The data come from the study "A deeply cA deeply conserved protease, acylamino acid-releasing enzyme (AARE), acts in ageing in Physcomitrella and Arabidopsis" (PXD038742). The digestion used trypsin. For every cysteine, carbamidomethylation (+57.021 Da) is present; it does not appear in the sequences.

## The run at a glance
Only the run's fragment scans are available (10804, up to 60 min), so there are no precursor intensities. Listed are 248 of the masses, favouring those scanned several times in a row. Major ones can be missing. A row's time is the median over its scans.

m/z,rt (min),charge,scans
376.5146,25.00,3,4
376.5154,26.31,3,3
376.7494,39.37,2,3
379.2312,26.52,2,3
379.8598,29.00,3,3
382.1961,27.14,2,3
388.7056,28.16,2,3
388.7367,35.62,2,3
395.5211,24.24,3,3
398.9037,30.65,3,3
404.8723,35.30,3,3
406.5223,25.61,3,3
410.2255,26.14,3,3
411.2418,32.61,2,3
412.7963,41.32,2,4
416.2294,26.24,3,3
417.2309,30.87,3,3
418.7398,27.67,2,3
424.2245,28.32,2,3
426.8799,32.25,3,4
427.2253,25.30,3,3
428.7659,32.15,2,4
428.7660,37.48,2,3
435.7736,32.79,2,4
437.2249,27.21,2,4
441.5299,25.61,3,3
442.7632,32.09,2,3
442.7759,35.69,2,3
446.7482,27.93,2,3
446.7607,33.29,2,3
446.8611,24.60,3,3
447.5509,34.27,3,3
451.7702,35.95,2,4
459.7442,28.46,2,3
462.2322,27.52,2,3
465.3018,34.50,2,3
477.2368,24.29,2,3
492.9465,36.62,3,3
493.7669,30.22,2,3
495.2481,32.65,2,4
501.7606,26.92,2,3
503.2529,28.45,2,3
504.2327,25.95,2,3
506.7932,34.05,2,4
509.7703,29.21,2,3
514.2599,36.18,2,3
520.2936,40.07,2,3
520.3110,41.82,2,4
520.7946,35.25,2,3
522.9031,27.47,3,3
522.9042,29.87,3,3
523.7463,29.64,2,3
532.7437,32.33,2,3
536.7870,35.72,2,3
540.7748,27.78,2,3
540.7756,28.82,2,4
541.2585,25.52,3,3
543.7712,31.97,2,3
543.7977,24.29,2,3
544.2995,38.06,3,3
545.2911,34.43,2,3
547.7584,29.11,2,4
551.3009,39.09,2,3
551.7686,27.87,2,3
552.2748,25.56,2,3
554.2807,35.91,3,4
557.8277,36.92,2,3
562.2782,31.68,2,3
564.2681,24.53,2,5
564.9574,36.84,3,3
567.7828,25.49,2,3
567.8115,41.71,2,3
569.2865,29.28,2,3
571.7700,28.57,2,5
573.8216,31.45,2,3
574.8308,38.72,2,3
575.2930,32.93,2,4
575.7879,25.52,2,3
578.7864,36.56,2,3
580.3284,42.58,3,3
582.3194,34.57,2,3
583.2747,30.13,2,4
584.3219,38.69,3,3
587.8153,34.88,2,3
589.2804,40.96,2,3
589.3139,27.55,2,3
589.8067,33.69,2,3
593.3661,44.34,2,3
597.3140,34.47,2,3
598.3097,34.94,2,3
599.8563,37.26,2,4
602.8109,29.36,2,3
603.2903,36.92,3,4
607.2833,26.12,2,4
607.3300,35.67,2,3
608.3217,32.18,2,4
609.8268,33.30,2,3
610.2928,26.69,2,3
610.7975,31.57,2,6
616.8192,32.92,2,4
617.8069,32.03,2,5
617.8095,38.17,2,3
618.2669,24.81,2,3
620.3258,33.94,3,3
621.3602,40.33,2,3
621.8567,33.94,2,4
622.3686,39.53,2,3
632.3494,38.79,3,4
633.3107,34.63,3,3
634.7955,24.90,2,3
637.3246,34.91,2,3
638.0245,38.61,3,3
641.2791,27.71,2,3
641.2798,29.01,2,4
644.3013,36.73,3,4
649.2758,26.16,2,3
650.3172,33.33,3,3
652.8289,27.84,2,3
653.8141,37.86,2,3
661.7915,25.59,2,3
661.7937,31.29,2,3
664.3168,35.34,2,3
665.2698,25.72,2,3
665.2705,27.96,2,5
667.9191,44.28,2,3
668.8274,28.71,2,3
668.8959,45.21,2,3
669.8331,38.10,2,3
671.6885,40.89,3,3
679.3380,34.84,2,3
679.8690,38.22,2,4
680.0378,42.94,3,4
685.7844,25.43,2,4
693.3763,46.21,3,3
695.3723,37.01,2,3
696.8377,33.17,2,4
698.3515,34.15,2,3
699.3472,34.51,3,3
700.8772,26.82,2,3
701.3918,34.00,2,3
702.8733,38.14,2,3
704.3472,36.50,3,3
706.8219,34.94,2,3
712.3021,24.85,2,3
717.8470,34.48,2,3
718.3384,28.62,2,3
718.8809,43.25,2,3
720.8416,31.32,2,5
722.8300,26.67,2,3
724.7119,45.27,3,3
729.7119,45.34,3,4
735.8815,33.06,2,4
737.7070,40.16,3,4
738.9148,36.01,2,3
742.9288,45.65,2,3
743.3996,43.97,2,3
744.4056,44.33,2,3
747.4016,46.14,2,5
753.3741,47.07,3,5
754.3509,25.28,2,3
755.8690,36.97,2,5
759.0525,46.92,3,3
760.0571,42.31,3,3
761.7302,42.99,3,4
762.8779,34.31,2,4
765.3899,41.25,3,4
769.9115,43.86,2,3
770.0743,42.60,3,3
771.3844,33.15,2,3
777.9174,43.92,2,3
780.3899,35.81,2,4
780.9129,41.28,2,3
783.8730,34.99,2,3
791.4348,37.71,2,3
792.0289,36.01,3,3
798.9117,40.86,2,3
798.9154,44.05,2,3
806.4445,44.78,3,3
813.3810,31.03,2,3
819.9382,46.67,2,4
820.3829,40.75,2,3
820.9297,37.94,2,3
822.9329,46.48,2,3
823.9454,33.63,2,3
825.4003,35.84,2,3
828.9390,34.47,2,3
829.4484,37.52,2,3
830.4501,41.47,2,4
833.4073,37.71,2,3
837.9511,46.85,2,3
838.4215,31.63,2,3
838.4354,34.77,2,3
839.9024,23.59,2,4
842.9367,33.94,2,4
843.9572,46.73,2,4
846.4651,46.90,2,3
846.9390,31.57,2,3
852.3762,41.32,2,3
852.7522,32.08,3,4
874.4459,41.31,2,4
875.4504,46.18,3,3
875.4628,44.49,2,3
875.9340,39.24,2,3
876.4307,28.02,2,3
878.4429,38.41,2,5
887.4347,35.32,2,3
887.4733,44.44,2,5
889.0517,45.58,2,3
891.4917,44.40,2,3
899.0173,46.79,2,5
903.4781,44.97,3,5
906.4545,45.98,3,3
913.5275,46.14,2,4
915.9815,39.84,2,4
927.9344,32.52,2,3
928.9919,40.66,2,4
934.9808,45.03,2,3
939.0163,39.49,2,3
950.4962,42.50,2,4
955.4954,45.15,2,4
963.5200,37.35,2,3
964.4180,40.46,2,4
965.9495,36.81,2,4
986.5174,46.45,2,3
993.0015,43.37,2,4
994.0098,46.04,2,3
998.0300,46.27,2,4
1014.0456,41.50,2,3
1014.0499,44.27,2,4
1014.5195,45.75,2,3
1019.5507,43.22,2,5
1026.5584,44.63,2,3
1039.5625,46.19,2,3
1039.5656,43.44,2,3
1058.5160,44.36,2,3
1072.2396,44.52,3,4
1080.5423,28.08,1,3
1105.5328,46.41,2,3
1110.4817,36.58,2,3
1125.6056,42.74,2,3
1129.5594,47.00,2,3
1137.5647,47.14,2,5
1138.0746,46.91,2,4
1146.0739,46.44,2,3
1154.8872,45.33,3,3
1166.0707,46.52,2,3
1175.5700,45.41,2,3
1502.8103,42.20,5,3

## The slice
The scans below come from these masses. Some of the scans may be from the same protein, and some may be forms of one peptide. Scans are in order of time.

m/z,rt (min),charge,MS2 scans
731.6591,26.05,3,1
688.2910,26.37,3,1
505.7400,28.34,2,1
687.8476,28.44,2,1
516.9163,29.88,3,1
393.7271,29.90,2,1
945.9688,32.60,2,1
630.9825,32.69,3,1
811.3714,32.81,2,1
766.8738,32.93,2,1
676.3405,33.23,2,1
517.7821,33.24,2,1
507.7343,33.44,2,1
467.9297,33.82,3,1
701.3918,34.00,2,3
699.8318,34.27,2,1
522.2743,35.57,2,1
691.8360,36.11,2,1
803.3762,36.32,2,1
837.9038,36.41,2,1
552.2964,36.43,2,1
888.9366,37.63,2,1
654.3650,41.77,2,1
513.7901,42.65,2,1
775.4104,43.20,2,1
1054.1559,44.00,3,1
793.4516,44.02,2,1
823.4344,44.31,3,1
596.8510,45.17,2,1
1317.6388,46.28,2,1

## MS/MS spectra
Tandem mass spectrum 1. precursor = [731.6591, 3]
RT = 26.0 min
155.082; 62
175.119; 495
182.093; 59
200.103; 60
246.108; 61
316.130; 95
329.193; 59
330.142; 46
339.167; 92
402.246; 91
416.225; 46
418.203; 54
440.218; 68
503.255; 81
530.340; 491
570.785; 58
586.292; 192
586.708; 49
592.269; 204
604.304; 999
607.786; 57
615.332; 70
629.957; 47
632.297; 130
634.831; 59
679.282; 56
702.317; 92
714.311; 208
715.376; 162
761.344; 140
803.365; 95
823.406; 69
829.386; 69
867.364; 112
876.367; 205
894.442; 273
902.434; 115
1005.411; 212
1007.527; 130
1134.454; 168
Peak assignments:
175.12 → y1 +R
329.19 → y3 +GP
416.23 → y4 +S
503.26 → y5 +S
632.30 → y6 +E
761.34 → y7 +E
876.37 → y8 +D
1005.41 → y9 +E
1134.45 → y10 +E
823.41 → b7
894.44 → b8 +A
200.10 → y4-NH3^2
Interpretation: KQTHAQEAYEEDEESSGPR picked at isotope +2
Estimated confidence: 0.99
Source protein: DnaJ-like protein (LOC112274260, A0A2K1ISN7, Physcomitrium patens)

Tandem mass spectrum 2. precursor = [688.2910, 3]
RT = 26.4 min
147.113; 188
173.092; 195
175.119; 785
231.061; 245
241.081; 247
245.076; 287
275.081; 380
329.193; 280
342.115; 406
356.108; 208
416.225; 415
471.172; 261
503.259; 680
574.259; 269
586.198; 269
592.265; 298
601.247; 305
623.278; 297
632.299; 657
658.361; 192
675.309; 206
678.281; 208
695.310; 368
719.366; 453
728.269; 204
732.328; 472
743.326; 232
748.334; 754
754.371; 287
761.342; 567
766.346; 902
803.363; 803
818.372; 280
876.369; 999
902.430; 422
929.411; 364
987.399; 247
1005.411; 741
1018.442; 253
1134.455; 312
Peak assignments:
175.12 → y1 +R
329.19 → y3 +GP
416.23 → y4 +S
503.26 → y5 +S
632.30 → y6 +E
761.34 → y7 +E
876.37 → y8 +D
1005.41 → y9 +E
1134.46 → y10 +E
695.31 → b6
766.35 → b7 +A
929.41 → b8 +Y
743.33 → y7-H2O
987.40 → y9-H2O
678.28 → b6-NH3
748.33 → b7-H2O
245.08 → internal ED
Interpretation: QTHAQEAYEEDEESSGPR
Estimated confidence: 0.99
Source protein: DnaJ-like protein (LOC112274260, A0A2K1ISN7, Physcomitrium patens)

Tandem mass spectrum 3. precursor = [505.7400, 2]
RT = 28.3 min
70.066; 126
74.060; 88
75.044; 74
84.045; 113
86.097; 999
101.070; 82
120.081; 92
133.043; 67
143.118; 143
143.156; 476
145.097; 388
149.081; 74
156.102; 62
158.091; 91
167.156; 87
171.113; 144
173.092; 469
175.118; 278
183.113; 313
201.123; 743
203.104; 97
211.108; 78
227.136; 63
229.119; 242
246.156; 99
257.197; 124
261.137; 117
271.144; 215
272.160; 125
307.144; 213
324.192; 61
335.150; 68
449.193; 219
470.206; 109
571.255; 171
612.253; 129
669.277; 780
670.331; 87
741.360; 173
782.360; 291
Peak assignments:
175.12 → y1 +R
335.15 → y2 +C
449.19 → y3 +N
612.25 → y4 +Y
669.28 → y5 +G
782.36 → y6 +I
229.12 → b2 +EV
158.09 → y1-NH3
211.11 → b2-H2O
324.19 → b3-H2O
201.12 → a2
143.12 → internal IG-CO
171.11 → internal IG
84.05 → imm(E-H2O)
86.10 → imm(L/I)
133.04 → imm(C(cam))
Interpretation: EVIGYNCR
Estimated confidence: 0.99
Source protein: non-specific serine/threonine protein kinase (PHOTA2, Q6BCU0, Physcomitrium patens)

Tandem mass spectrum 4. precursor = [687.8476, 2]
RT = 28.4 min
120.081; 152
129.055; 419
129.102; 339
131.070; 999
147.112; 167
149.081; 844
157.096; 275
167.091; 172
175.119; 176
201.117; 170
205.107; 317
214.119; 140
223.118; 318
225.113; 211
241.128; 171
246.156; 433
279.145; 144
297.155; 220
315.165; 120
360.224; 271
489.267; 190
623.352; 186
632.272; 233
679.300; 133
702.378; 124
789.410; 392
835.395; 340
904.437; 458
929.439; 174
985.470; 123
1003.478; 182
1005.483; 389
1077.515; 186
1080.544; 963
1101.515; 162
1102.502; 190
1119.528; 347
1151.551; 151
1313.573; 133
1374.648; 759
Peak assignments:
147.11 → y1 +K
360.22 → y4 +GGV
489.27 → y5 +E
702.38 → y7 +NV
789.41 → y8 +S
904.44 → y9 +D
1005.48 → y10 +T
1119.53 → y11 +N
157.10 → b2 +VG
1101.52 → y11-H2O
1102.50 → y11-NH3
129.10 → a2
214.12 → internal GGV
297.16 → internal VNT-H2O
315.17 → internal VNT
Interpretation: VGVNTDSNVEGGVK
Estimated confidence: 0.99
Source protein: Plastid sigma factor PpSIG5 (PpSig5, Q5NTH1, Physcomitrium patens)

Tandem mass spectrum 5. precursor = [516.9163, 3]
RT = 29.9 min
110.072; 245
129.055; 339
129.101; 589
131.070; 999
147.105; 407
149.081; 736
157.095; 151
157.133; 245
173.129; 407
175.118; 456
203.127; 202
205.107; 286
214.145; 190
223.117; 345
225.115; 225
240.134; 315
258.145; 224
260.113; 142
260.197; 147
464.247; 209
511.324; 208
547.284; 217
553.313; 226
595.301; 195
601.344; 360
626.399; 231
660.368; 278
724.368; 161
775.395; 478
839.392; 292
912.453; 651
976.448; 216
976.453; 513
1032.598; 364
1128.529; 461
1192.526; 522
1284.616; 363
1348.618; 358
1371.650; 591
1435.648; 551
Peak assignments:
175.12 → y1 +R
464.25 → y4 +STT
724.37 → y6 +LM[Oxidation]
839.39 → y7 +D
976.45 → y8 +H
1192.53 → y10 +SE
1348.62 → y12 +GV
1435.65 → y13 +S
258.15 → b3 +LSG
547.28 → y5-CH4SO
660.37 → y6-CH4SO
775.40 → y7-CH4SO
912.45 → y8-CH4SO
1128.53 → y10-CH4SO
1284.62 → y12-CH4SO
1371.65 → y13-CH4SO
240.13 → b3-H2O
173.13 → a2
110.07 → imm(H)
Interpretation: LSGVSEHDLM[Oxidation]STTR
Estimated confidence: 0.99
Source protein: non-specific serine/threonine protein kinase (PHOTA2, Q6BCU0, Physcomitrium patens)

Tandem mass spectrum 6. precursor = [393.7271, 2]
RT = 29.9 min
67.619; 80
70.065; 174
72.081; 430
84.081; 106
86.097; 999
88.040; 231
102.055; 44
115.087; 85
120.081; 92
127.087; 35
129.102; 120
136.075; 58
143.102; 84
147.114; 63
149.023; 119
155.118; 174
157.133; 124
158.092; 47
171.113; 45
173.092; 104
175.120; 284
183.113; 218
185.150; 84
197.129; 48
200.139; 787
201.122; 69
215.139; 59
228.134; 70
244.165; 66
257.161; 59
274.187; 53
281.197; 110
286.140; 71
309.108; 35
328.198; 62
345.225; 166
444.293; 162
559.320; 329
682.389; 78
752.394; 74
Peak assignments:
175.12 → y1 +R
274.19 → y2 +V
345.23 → y3 +A
444.29 → y4 +V
559.32 → y5 +D
228.13 → b2 +NI
158.09 → y1-NH3
257.16 → y2-NH3
328.20 → y3-NH3
200.14 → a2
171.11 → internal VA
286.14 → internal DVA
72.08 → imm(V)
86.10 → imm(L/I)
88.04 → imm(D)
Interpretation: NIDVAVR
Estimated confidence: 0.90
Source protein: non-specific serine/threonine protein kinase (PHOTA2, Q6BCU0, Physcomitrium patens)

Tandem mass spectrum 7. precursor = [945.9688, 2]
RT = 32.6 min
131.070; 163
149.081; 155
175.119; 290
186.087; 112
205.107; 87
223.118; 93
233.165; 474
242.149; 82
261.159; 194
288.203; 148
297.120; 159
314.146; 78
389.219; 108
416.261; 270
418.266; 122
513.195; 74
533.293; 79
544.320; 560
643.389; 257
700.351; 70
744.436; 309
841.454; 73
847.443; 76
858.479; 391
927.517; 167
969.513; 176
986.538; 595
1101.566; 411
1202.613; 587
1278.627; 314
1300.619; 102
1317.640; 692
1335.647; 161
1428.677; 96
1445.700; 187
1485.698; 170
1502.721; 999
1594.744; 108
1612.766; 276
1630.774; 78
Peak assignments:
175.12 → y1 +R
288.20 → y2 +I
416.26 → y3 +Q
544.32 → y4 +Q
643.39 → y5 +V
744.44 → y6 +T
858.48 → y7 +N
986.54 → y8 +Q
1101.57 → y9 +D
1202.61 → y10 +T
1317.64 → y11 +D
1445.70 → y12 +Q
1502.72 → y13 +G
1630.77 → y14 +Q
261.16 → b2 +FL
389.22 → b3 +Q
841.45 → y7-NH3
969.51 → y8-NH3
1300.62 → y11-NH3
1428.68 → y12-NH3
1485.70 → y13-NH3
1612.77 → y14-H2O
233.17 → a2
186.09 → internal QG
242.15 → internal LQ
314.15 → internal QGQ
Interpretation: FLQGQDTDQNTVQQIR
Estimated confidence: 0.99
Source protein: non-specific serine/threonine protein kinase (PHOTA2, Q6BCU0, Physcomitrium patens)

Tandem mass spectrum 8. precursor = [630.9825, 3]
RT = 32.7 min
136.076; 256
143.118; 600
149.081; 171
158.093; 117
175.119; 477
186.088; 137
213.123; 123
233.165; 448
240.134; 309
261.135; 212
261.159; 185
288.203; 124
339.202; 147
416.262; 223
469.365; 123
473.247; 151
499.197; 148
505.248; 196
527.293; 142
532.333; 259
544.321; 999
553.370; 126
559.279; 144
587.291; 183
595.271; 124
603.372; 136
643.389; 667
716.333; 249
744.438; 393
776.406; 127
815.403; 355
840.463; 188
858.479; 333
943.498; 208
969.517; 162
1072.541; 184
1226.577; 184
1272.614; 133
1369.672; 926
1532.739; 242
Same neutral mass as scan 7, in a different charge state and at about the same time. Shared peaks include scan 7's b2, y1, y2, y3, y4, y5, y6 and y7.
Peak assignments:
175.12 → y1 +R
288.20 → y2 +I
416.26 → y3 +Q
544.32 → y4 +Q
643.39 → y5 +V
744.44 → y6 +T
858.48 → y7 +N
261.16 → b2 +FL
158.09 → y1-NH3
527.29 → y4-NH3
840.46 → y7-H2O
969.52 → y8-NH3
233.17 → a2
186.09 → internal QG
Interpretation: FLQGQDTDQNTVQQIR
Estimated confidence: 0.99
Source protein: non-specific serine/threonine protein kinase (PHOTA2, Q6BCU0, Physcomitrium patens)

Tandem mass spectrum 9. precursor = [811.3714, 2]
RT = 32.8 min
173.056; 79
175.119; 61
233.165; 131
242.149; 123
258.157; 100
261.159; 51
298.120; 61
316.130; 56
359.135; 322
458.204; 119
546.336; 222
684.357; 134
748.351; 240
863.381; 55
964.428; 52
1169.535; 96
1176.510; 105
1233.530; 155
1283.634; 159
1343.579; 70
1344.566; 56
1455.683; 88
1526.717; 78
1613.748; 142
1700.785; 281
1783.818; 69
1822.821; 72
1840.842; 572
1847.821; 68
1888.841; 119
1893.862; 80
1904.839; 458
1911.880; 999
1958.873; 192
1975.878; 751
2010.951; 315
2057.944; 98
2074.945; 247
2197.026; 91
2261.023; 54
Peak assignments:
748.35 → y6
863.38 → y7 +D
964.43 → y8 +T
1176.51 → y10 +PD
1233.53 → y11 +G
261.16 → b2 +FL
684.36 → y6-CH4SO
1169.54 → y11-CH4SO
1343.58 → y12-H2O
1344.57 → y12-NH3
233.17 → a2
Interpretation: FLQGPDTDPM[Oxidation]EVEK
Estimated confidence: 0.90
Source protein: non-specific serine/threonine protein kinase (PHOTA2, Q6BCU0, Physcomitrium patens)

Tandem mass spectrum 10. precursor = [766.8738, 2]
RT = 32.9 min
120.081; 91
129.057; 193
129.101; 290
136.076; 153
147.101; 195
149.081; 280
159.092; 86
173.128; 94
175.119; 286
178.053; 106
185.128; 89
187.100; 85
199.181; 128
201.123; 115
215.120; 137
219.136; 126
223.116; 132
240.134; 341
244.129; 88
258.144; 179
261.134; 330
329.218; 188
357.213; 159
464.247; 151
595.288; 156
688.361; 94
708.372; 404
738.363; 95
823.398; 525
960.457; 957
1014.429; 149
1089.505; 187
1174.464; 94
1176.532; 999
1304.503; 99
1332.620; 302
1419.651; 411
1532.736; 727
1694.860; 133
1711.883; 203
Compared with scan 5, the neutral mass is about 15.99 Da lighter. Shared peaks include scan 5's b3, y1 and y4. Shifted by that mass: scan 5's y6 to 708.37, y7 to 823.40, y8 to 960.46, y10 to 1176.53, y12 to 1332.62.
Peak assignments:
175.12 → y1 +R
464.25 → y4 +STT
595.29 → y5 +M
708.37 → y6 +L
823.40 → y7 +D
960.46 → y8 +H
1089.51 → y9 +E
1176.53 → y10 +S
1332.62 → y12 +GV
1419.65 → y13 +S
201.12 → b2 +LS
258.14 → b3 +G
357.21 → b4 +V
240.13 → b3-H2O
173.13 → a2
329.22 → a4
1532.74 → p
244.13 → internal SGV
Interpretation: LSGVSEHDLMSTTR
Estimated confidence: 0.99
Source protein: non-specific serine/threonine protein kinase (PHOTA2, Q6BCU0, Physcomitrium patens)

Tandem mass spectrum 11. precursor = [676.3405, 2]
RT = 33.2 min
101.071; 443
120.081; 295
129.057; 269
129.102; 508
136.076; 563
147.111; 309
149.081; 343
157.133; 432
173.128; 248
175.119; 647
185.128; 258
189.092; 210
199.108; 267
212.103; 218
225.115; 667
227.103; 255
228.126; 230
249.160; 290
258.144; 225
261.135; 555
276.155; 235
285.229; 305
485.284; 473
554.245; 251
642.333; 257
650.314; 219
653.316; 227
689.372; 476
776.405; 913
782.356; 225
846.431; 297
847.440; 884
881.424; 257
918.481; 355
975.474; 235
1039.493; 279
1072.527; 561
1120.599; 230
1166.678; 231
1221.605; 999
Peak assignments:
147.11 → y1 +K
276.16 → y2 +E
554.25 → y4 +YD
653.32 → y5 +V
782.36 → y6 +E
881.42 → y7 +V
1039.49 → y9 +SA
185.13 → b2 +AL
129.10 → y1-H2O
258.14 → y2-H2O
157.13 → a2
101.07 → imm(Q)
136.08 → imm(Y)
Interpretation: ALQSAVEVYDEK
Estimated confidence: 0.99
Source protein: GIL1/IRKI C-terminal domain-containing protein (LOC112277738, A0A2K1L080, Physcomitrium patens)

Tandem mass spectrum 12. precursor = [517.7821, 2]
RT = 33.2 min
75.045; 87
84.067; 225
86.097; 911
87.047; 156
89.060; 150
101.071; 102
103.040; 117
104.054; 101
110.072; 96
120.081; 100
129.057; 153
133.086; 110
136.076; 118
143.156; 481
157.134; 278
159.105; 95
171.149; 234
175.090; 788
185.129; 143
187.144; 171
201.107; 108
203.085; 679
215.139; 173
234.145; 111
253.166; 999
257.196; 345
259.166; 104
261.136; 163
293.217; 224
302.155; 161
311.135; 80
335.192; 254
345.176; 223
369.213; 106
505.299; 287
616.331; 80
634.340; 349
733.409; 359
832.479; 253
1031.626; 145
Peak assignments:
234.15 → y2 +SK
335.19 → y3 +T
505.30 → y5 +GL
634.34 → y6 +E
733.41 → y7 +V
832.48 → y8 +V
203.09 → b2 +AM
302.16 → b3 +V
616.33 → y6-H2O
175.09 → a2
187.14 → internal LT-CO
215.14 → internal LT
86.10 → imm(L/I)
104.05 → imm(M)
Interpretation: AMVVEGLTSK
Estimated confidence: 0.99
Source protein: non-specific serine/threonine protein kinase (PHOTA2, Q6BCU0, Physcomitrium patens)

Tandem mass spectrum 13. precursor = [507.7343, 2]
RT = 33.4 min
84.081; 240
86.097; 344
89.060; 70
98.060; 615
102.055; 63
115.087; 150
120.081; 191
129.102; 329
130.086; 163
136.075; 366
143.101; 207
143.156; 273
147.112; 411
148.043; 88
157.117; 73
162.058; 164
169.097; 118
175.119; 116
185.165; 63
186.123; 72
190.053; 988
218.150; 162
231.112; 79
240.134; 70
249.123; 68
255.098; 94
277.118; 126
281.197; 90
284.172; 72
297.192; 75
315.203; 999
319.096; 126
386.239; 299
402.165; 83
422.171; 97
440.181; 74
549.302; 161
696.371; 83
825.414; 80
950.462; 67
Peak assignments:
147.11 → y1 +K
218.15 → y2 +A
315.20 → y3 +P
386.24 → y4 +A
549.30 → y5 +Y
696.37 → y6 +F
825.41 → y7 +E
190.05 → b1 +[Acetyl]-M[Oxidation]
319.10 → b2 +E
129.10 → y1-H2O
130.09 → y1-NH3
297.19 → y3-H2O
255.10 → b2-CH4SO
402.17 → b3-CH4SO
162.06 → a1
169.10 → internal AP
240.13 → internal APA
249.12 → internal EF-CO
277.12 → internal EF
422.17 → internal EFY-H2O
440.18 → internal EFY
84.08 → imm(K-NH3)
102.06 → imm(E)
120.08 → imm(F)
136.08 → imm(Y)
Interpretation: [Acetyl]-M[Oxidation]EFYAPAK
Estimated confidence: 0.99
Source protein: Uncharacterized protein (PHYPA_030564, A0A2K1ICS7, Physcomitrium patens)

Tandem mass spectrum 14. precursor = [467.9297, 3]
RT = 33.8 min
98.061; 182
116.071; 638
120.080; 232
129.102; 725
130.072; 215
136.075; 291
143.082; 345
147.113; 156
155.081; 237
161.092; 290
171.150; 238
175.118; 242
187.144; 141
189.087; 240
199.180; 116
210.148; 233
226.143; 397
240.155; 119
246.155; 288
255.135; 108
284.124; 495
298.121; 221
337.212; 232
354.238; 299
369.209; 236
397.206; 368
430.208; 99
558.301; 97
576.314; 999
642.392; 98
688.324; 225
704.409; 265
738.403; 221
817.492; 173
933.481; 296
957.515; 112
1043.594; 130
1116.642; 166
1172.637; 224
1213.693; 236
Peak assignments:
147.11 → y1 +K
576.31 → y5
704.41 → y6 +K
817.49 → y7 +I
1116.64 → y10 +GEI
1213.69 → y11 +P
189.09 → b2 +ST
129.10 → y1-H2O
161.09 → a2
284.12 → internal PGE
397.21 → internal PGEI
430.21 → internal PGQF
120.08 → imm(F)
Interpretation: STPGEIIKPGQFK
Estimated confidence: 0.99
Source protein: DnaJ-like protein (LOC112274260, A0A2K1ISN7, Physcomitrium patens)

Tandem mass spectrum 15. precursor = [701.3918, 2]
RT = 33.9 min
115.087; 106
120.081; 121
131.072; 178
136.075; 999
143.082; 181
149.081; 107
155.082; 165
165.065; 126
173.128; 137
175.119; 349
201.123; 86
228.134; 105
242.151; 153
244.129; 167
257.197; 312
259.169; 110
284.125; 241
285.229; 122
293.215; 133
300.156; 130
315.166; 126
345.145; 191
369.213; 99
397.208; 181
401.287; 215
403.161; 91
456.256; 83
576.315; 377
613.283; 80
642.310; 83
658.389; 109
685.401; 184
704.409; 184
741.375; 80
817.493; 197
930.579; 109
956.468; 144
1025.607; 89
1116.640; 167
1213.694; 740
The same neutral mass as scan 14, in a different charge state and at about the same time. Shared peaks include that scan's y5, y6, y7, y10 and y11.
Peak assignments:
576.32 → y5
704.41 → y6 +K
817.49 → y7 +I
930.58 → y8 +I
1116.64 → y10 +GE
1213.69 → y11 +P
284.13 → internal PGE
300.16 → internal GEI
397.21 → internal PGEI
120.08 → imm(F)
Interpretation: STPGEIIKPGQFK
Estimated confidence: 0.99
Source protein: DnaJ-like protein (LOC112274260, A0A2K1ISN7, Physcomitrium patens)

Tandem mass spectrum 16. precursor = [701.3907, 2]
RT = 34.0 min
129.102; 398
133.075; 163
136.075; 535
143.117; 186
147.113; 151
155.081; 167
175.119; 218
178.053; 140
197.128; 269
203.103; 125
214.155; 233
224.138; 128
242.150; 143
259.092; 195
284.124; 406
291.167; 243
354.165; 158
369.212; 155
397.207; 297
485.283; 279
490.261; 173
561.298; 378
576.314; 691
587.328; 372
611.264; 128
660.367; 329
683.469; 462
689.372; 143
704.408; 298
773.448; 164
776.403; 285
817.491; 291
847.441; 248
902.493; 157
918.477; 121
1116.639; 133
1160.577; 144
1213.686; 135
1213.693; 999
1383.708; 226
Same neutral mass as scan 14, in a different charge state and at about the same time. Shared peaks include that scan's y1, y5, y6, y7, y10 and y11.
Peak assignments:
147.11 → y1 +K
576.31 → y5
704.41 → y6 +K
817.49 → y7 +I
1116.64 → y10 +GEI
1213.69 → y11 +P
129.10 → y1-H2O
284.12 → internal PGE
397.21 → internal PGEI
Interpretation: STPGEIIKPGQFK
Estimated confidence: 0.99
Source protein: DnaJ-like protein (LOC112274260, A0A2K1ISN7, Physcomitrium patens)

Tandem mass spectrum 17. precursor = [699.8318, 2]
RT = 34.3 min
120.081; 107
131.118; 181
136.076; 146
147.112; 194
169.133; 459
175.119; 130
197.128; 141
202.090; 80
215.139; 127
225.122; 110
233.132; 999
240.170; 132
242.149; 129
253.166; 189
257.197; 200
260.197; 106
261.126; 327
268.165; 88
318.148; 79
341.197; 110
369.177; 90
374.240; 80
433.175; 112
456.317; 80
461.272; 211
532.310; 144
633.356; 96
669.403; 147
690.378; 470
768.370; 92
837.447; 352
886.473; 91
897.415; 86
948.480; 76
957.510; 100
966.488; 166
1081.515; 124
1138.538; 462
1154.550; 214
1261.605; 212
Peak assignments:
147.11 → y1 +K
260.20 → y2 +I
374.24 → y3 +N
461.27 → y4 +S
532.31 → y5 +A
633.36 → y6 +T
690.38 → y7 +G
837.45 → y8 +F
966.49 → y9 +E
1081.52 → y10 +D
1138.54 → y11 +G
261.13 → b2 +M[Oxidation]L
318.15 → b3 +G
433.18 → b4 +D
948.48 → y9-H2O
197.13 → b2-CH4SO
369.18 → b4-CH4SO
233.13 → a2
120.08 → imm(F)
Interpretation: M[Oxidation]LGDEFGTASNIK
Estimated confidence: 0.99
Source protein: eRF1/Pelota-like N-terminal domain-containing protein (LOC112286839, A9SL76, Physcomitrium patens)

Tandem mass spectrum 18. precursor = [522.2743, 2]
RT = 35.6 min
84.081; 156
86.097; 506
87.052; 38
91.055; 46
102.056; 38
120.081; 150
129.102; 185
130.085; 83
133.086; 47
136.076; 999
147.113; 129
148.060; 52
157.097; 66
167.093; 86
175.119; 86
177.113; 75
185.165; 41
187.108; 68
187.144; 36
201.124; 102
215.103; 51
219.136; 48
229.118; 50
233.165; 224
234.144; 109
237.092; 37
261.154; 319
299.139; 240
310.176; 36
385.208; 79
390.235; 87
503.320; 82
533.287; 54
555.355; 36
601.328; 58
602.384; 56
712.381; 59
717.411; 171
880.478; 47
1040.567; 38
Peak assignments:
147.11 → y1 +K
234.14 → y2 +S
390.24 → y4 +GV
503.32 → y5 +L
602.38 → y6 +V
717.41 → y7 +D
880.48 → y8 +Y
129.10 → y1-H2O
130.09 → y1-NH3
187.11 → y4-NH3^2
299.14 → a2
157.10 → internal GV
215.10 → internal DV
385.21 → internal DVLG
84.08 → imm(K-NH3)
86.10 → imm(L/I)
136.08 → imm(Y)
Interpretation: YYDVLGVSK
Estimated confidence: 0.99
Source protein: DnaJ-like protein (LOC112274260, A0A2K1ISN7, Physcomitrium patens)

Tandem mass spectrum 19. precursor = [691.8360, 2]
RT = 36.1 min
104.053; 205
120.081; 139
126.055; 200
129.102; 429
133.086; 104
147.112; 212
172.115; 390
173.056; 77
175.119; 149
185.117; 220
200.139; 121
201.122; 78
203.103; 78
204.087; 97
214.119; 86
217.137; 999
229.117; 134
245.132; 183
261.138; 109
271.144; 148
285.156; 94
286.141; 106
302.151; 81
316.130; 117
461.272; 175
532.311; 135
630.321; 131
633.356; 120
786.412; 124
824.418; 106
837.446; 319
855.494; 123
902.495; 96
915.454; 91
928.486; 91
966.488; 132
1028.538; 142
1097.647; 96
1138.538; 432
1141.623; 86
Against scan 17, the neutral mass is about 15.99 Da lighter. The peaks in common include that scan's y1, y4, y5, y6, y8, y9 and y11. Moved by the same mass: scan 17's b2 to 245.13, b3 to 302.15.
Peak assignments:
147.11 → y1 +K
461.27 → y4 +SNI
532.31 → y5 +A
633.36 → y6 +T
837.45 → y8 +FG
966.49 → y9 +E
1138.54 → y11 +GD
245.13 → b2 +ML
302.15 → b3 +G
129.10 → y1-H2O
217.14 → a2
173.06 → internal GD
286.14 → internal LGD
104.05 → imm(M)
120.08 → imm(F)
Interpretation: MLGDEFGTASNIK
Estimated confidence: 0.99
Source protein: eRF1/Pelota-like N-terminal domain-containing protein (LOC112286839, A9SL76, Physcomitrium patens)

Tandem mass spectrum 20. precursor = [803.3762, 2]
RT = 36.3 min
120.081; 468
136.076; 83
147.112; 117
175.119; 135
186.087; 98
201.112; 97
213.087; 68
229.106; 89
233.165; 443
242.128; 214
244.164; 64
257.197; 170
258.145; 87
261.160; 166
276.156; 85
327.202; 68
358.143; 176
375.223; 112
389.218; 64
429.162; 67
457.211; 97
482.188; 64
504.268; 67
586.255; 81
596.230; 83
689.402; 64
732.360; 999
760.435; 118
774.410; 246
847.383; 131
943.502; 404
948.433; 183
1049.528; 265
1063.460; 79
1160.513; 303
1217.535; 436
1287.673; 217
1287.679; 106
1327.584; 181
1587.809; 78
Against scan 9, the neutral mass is about 15.99 Da lighter. Recurring here: scan 9's b2. Moved by the same mass: scan 9's y6 to 732.36, y7 to 847.38, y8 to 948.43, y10 to 1160.51, y11 to 1217.54.
Peak assignments:
147.11 → y1 +K
276.16 → y2 +E
375.22 → y3 +V
504.27 → y4 +E
732.36 → y6 +PM
847.38 → y7 +D
948.43 → y8 +T
1063.46 → y9 +D
1160.51 → y10 +P
1217.54 → y11 +G
261.16 → b2 +FL
389.22 → b3 +Q
258.15 → y2-H2O
1327.58 → y12-H2O
233.17 → a2
186.09 → internal QG
213.09 → internal PD
358.14 → internal PME
429.16 → internal PDTD
457.21 → internal PMEV
586.26 → internal PMEVE
120.08 → imm(F)
Interpretation: FLQGPDTDPMEVEK
Estimated confidence: 0.99
Source protein: non-specific serine/threonine protein kinase (PHOTA2, Q6BCU0, Physcomitrium patens)

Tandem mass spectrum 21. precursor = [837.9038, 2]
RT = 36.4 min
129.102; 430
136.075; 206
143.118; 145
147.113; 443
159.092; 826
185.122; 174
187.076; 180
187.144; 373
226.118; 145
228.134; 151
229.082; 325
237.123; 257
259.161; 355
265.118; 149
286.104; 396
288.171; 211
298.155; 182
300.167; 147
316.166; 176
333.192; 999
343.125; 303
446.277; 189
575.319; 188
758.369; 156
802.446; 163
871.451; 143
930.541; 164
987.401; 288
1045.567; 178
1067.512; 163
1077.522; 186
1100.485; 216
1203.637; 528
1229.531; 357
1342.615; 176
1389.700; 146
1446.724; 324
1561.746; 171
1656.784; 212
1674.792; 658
Peak assignments:
147.11 → y1 +K
333.19 → y2 +W
446.28 → y3 +I
575.32 → y4 +E
802.45 → y6 +NI
930.54 → y7 +K
1045.57 → y8 +D
1203.64 → y10 +GT
1389.70 → y12 +GE
1446.72 → y13 +G
1561.75 → y14 +D
229.08 → b2 +[Acetyl]-AD
286.10 → b3 +G
343.13 → b4 +G
987.40 → b10
1100.49 → b11 +I
1229.53 → b12 +E
1342.62 → b13 +I
129.10 → y1-H2O
316.17 → y2-NH3
1674.79 → p
228.13 → internal NI
159.09 → imm(W)
Interpretation: [Acetyl]-ADGGEGTDKNIEIWK
Estimated confidence: 0.99
Source protein: eRF1/Pelota-like N-terminal domain-containing protein (LOC112286839, A9SL76, Physcomitrium patens)

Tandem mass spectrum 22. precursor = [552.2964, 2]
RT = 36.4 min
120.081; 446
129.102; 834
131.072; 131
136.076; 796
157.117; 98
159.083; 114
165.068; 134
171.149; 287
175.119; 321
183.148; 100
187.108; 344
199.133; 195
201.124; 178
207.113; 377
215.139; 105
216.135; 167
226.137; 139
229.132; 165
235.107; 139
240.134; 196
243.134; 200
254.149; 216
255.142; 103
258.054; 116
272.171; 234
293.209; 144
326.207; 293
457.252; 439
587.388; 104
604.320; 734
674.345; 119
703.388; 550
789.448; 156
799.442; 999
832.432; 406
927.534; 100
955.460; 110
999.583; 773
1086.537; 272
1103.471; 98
Peak assignments:
175.12 → y1 +R
272.17 → y2 +P
457.25 → y5 +GGA
229.13 → y5^2
604.32 → y6 +F
703.39 → y7 +V
255.14 → y2-NH3
254.15 → b3-H2O
120.08 → imm(F)
Interpretation: ASLEVFGGAPR
Estimated confidence: 0.99
Source protein: a variant or close relative of non-specific serine/threonine protein kinase (PHOTA2, Q6BCU0, Physcomitrium patens)

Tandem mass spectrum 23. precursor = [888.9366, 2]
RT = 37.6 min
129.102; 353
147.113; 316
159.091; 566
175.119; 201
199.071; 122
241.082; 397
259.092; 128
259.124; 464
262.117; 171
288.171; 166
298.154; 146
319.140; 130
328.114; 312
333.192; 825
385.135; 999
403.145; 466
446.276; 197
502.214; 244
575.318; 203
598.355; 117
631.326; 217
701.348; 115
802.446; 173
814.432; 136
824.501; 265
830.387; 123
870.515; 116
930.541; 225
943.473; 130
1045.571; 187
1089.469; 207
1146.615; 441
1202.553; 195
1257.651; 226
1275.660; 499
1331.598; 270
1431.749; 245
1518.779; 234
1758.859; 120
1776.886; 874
Peak assignments:
147.11 → y1 +K
333.19 → y2 +W
446.28 → y3 +I
575.32 → y4 +E
802.45 → y6 +NI
930.54 → y7 +K
1045.57 → y8 +D
1146.62 → y9 +T
1275.66 → y10 +E
1431.75 → y12 +GV
1518.78 → y13 +S
259.09 → b2 +[Acetyl]-SE
403.15 → b4 +SG
502.21 → b5 +V
1089.47 → b10
1202.55 → b11 +I
1331.60 → b12 +E
129.10 → y1-H2O
1257.65 → y10-H2O
241.08 → b2-H2O
328.11 → b3-H2O
385.14 → b4-H2O
159.09 → imm(W)
Interpretation: [Acetyl]-SESGVETDKNIEIWK
Estimated confidence: 0.99
Source protein: a variant or close relative of eRF1/Pelota-like N-terminal domain-containing protein (LOC112286839, A9SL76, Physcomitrium patens)

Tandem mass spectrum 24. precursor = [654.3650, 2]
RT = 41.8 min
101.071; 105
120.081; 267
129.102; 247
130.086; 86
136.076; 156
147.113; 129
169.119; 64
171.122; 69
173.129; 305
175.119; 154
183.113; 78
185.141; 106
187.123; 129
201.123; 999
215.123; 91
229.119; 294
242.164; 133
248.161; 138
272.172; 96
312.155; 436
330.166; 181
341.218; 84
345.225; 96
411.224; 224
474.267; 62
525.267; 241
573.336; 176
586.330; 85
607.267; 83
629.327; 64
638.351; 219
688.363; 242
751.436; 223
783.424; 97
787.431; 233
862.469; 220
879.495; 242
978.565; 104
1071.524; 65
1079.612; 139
Peak assignments:
147.11 → y1 +K
248.16 → y2 +T
411.22 → y3 +Y
525.27 → y4 +N
638.35 → y5 +L
751.44 → y6 +L
879.50 → y7 +Q
978.57 → y8 +V
1079.61 → y9 +T
229.12 → b2 +DI
330.17 → b3 +T
129.10 → y1-H2O
130.09 → y1-NH3
862.47 → y7-NH3
312.16 → b3-H2O
201.12 → a2
341.22 → internal VQL
101.07 → imm(Q)
136.08 → imm(Y)
Interpretation: DITVQLLNYTK
Estimated confidence: 0.99
Source protein: non-specific serine/threonine protein kinase (PHOTA2, Q6BCU0, Physcomitrium patens)

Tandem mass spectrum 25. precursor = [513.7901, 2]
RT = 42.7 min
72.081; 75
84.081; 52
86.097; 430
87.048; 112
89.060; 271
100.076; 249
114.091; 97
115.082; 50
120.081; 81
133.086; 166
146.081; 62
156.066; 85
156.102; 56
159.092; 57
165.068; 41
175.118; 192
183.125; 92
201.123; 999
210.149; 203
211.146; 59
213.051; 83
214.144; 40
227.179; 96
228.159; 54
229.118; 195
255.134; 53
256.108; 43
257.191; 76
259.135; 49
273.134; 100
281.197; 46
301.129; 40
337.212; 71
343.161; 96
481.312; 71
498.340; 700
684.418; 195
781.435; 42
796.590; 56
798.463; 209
Peak assignments:
175.12 → y1 +R
498.34 → y4 +PLI
684.42 → y5 +W
798.46 → y6 +N
229.12 → b2 +DI
343.16 → b3 +N
481.31 → y4-NH3
781.44 → y6-NH3
201.12 → a2
273.13 → internal NW-CO
301.13 → internal NW
86.10 → imm(L/I)
159.09 → imm(W)
Interpretation: DINWPLIR
Estimated confidence: 0.99
Source protein: non-specific serine/threonine protein kinase (PHOTA2, Q6BCU0, Physcomitrium patens)

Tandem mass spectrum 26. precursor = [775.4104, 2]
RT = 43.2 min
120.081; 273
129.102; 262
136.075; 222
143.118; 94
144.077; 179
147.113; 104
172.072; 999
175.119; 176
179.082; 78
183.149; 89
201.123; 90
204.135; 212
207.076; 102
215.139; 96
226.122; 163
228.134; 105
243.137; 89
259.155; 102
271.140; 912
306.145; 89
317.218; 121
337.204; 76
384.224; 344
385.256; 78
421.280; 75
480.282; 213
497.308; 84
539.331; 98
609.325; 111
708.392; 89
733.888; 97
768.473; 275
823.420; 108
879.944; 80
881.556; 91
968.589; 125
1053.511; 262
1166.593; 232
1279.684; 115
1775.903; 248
Peak assignments: nothing assigned
Interpretation: unknown

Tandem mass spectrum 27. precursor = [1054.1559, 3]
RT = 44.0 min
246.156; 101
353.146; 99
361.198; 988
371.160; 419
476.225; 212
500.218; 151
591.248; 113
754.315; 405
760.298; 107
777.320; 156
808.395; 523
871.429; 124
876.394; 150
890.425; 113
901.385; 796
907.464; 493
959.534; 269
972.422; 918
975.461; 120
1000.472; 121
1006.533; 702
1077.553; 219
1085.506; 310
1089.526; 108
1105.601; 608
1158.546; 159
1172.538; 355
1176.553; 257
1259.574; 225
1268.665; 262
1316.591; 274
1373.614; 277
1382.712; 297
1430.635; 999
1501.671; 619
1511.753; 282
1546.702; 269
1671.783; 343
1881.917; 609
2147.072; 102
Peak assignments:
361.20 → y2 +WR
476.23 → y3 +D
591.25 → y4 +D
754.32 → y5 +Y
901.39 → y6 +F
972.42 → y7 +A
1085.51 → y8 +L
1172.54 → y9 +S
1259.57 → y10 +S
1316.59 → y11 +G
1373.61 → y12 +G
1430.64 → y13 +G
1501.67 → y14 +A
1089.53 → b12
1176.55 → b13 +S
1546.70 → b17
871.43 → b10-H2O
1000.47 → b11-H2O
1158.55 → b13-H2O
Interpretation: GAPSSFATGLEASPASDIAGGGSSLAFYDDWR
Estimated confidence: 0.99
Source protein: Uncharacterized protein (PHYPA_030564, A0A2K1ICS7, Physcomitrium patens)
Apparently also in the isolation window: ILPLCENYVVVSQFAEAR, 2+, precursor 1054.55. Ions: y2 246.16, y7 808.40, y8 907.46, y9 1006.53, y10 1105.60, y11 1268.67, y12 1382.71, y13 1511.75, y14 1671.78, y16 1881.92

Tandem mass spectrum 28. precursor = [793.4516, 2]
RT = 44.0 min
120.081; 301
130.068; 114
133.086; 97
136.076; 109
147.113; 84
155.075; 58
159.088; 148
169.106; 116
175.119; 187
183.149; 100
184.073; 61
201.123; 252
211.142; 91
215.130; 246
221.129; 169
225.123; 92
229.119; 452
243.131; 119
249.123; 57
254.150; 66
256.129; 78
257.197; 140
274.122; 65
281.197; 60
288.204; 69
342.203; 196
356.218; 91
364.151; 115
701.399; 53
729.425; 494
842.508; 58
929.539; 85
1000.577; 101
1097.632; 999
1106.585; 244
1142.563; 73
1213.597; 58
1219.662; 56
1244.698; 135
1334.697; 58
Peak assignments:
175.12 → y1 +R
729.43 → y7
842.51 → y8 +I
929.54 → y9 +S
1000.58 → y10 +A
1097.63 → y11 +P
1244.70 → y12 +F
229.12 → b2 +DI
342.20 → b3 +I
201.12 → a2
256.13 → internal PAS
120.08 → imm(F)
Interpretation: DIIFPASIPVSISAR
Estimated confidence: 0.99
Source protein: a variant or close relative of non-specific serine/threonine protein kinase (PHOTA2, Q6BCU0, Physcomitrium patens)
Apparently also in the isolation window: TFDLGGGELLYELR, 2+, precursor 791.91. Ions: b2 249.12, y2 288.20, b3 364.15, y10 1106.59, y11 1219.66, y12 1334.70

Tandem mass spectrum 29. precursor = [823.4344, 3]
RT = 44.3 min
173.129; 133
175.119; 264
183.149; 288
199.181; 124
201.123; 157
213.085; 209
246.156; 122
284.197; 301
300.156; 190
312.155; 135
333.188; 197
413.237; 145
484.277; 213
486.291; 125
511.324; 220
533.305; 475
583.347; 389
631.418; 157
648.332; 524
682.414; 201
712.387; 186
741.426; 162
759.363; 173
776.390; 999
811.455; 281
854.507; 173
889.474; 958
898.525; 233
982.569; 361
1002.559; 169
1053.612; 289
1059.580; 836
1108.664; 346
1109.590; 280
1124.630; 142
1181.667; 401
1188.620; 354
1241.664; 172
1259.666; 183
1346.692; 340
Peak assignments:
175.12 → y1 +R
246.16 → y2 +A
333.19 → y3 +S
533.31 → y5 +SL
648.33 → y6 +D
776.39 → y7 +Q
889.47 → y8 +L
1002.56 → y9 +L
1059.58 → y10 +G
1188.62 → y11 +E
1259.67 → y12 +A
1346.69 → y13 +S
284.20 → b3 +VAL
583.35 → b6 +VEA
682.41 → b7 +V
811.46 → b8 +E
759.36 → y7-NH3
173.13 → internal SL-CO
201.12 → internal SL
213.09 → internal PD
300.16 → internal VEA
312.16 → internal PDV
413.24 → internal ALVE
Interpretation: VALVEAVEPDVSAEGLLQDSLSAR
Estimated confidence: 0.99
Source protein: Plastid sigma factor PpSIG5 (PpSig5, Q5NTH1, Physcomitrium patens)
Apparently also in the isolation window: FAMLGAAGAIAPEVLGR, 2+, precursor 822.45. Ions: y7 741.43, y8 854.51, y10 982.57, y11 1053.61, y13 1181.67

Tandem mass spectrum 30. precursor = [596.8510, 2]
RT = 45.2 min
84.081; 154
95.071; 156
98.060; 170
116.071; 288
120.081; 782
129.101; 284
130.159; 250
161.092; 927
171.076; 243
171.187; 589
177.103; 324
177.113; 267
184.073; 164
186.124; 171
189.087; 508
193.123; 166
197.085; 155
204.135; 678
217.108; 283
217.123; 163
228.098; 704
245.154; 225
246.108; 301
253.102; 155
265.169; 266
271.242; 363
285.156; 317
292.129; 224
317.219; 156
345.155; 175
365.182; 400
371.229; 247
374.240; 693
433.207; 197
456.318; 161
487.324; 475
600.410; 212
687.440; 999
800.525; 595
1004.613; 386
Peak assignments:
204.14 → y2 +GK
317.22 → y3 +I
374.24 → y4 +G
487.32 → y5 +L
600.41 → y6 +L
687.44 → y7 +S
800.53 → y8 +L
1004.61 → y10 +GF
189.09 → b2 +TS
246.11 → b3 +G
129.10 → y1-H2O
186.12 → y2-H2O
171.08 → b2-H2O
228.10 → b3-H2O
161.09 → a2
292.13 → internal SGF
371.23 → internal SLLG
84.08 → imm(K-NH3)
120.08 → imm(F)
Interpretation: TSGFLSLLGIGK
Estimated confidence: 0.99
Source protein: non-specific serine/threonine protein kinase (PHOTA2, Q6BCU0, Physcomitrium patens)

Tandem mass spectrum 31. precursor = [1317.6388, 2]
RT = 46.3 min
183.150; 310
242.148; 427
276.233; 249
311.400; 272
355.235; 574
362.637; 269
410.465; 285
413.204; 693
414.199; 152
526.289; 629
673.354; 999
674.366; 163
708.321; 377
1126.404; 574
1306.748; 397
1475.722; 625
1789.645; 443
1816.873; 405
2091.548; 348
Peak assignments: nothing assigned
Interpretation: no peptide assigned

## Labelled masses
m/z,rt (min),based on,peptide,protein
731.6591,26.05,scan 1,KQTHAQEAYEEDEESSGPR picked at isotope +2,DnaJ-like protein (A0A2K1ISN7)
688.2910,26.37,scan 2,QTHAQEAYEEDEESSGPR,DnaJ-like protein (A0A2K1ISN7)
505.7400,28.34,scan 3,EVIGYNCR,PHOTA2
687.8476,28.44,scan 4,VGVNTDSNVEGGVK,PpSig5
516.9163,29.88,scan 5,LSGVSEHDLM[Oxidation]STTR,PHOTA2
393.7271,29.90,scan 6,NIDVAVR,PHOTA2
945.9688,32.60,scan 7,FLQGQDTDQNTVQQIR,PHOTA2
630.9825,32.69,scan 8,FLQGQDTDQNTVQQIR,PHOTA2
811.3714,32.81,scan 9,FLQGPDTDPM[Oxidation]EVEK,PHOTA2
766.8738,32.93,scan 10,LSGVSEHDLMSTTR,PHOTA2
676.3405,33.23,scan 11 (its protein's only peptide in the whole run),ALQSAVEVYDEK,GIL1/IRKI C-terminal domain-containing protein (A0A2K1L080) (rests on one peptide)
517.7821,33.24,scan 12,AMVVEGLTSK,PHOTA2
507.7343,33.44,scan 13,[Acetyl]-M[Oxidation]EFYAPAK,Uncharacterized protein (A0A2K1ICS7)
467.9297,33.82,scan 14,STPGEIIKPGQFK,DnaJ-like protein (A0A2K1ISN7)
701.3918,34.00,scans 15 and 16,STPGEIIKPGQFK,DnaJ-like protein (A0A2K1ISN7)
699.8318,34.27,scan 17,M[Oxidation]LGDEFGTASNIK,eRF1/Pelota-like N-terminal domain-containing protein (A9SL76)
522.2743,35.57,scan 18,YYDVLGVSK,DnaJ-like protein (A0A2K1ISN7)
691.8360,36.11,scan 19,MLGDEFGTASNIK,eRF1/Pelota-like N-terminal domain-containing protein (A9SL76)
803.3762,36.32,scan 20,FLQGPDTDPMEVEK,PHOTA2
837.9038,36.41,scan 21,[Acetyl]-ADGGEGTDKNIEIWK,eRF1/Pelota-like N-terminal domain-containing protein (A9SL76)
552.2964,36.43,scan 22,ASLEVFGGAPR,a variant or close relative of PHOTA2
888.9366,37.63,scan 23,[Acetyl]-SESGVETDKNIEIWK,a variant or close relative of eRF1/Pelota-like N-terminal domain-containing protein (A9SL76)
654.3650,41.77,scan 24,DITVQLLNYTK,PHOTA2
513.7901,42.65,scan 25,DINWPLIR,PHOTA2
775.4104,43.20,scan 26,not assigned,-
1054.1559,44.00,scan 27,GAPSSFATGLEASPASDIAGGGSSLAFYDDWR,Uncharacterized protein (A0A2K1ICS7)
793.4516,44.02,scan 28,DIIFPASIPVSISAR,a variant or close relative of PHOTA2
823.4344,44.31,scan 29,VALVEAVEPDVSAEGLLQDSLSAR,PpSig5
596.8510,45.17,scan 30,TSGFLSLLGIGK,PHOTA2
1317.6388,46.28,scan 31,not assigned,-

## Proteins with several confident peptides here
- Scans 1, 2, 14, 15, 16 and 18: 4 peptides of DnaJ-like protein (LOC112274260, A0A2K1ISN7, Physcomitrium patens). These scans cover residues 14-22, 305-317 and 395-413 of its 419 residues.
- Scans 3, 5, 6, 7, 8, 9, 10, 12, 20, 22, 24, 25, 28 and 30: 11 peptides of non-specific serine/threonine protein kinase (PHOTA2, Q6BCU0, Physcomitrium patens) or of its close relatives.
- Scans 4 and 29: 2 peptides of Plastid sigma factor PpSIG5 (PpSig5, Q5NTH1, Physcomitrium patens). These scans cover residues 96-119 and 183-196 of its 632 residues.
- Scans 13 and 27: 2 peptides of Uncharacterized protein (PHYPA_030564, A0A2K1ICS7, Physcomitrium patens). These scans cover residues 1-40 of its 124 residues.
- Scans 17, 19, 21 and 23: 3 peptides of eRF1/Pelota-like N-terminal domain-containing protein (LOC112286839, A9SL76, Physcomitrium patens) or of its close relatives.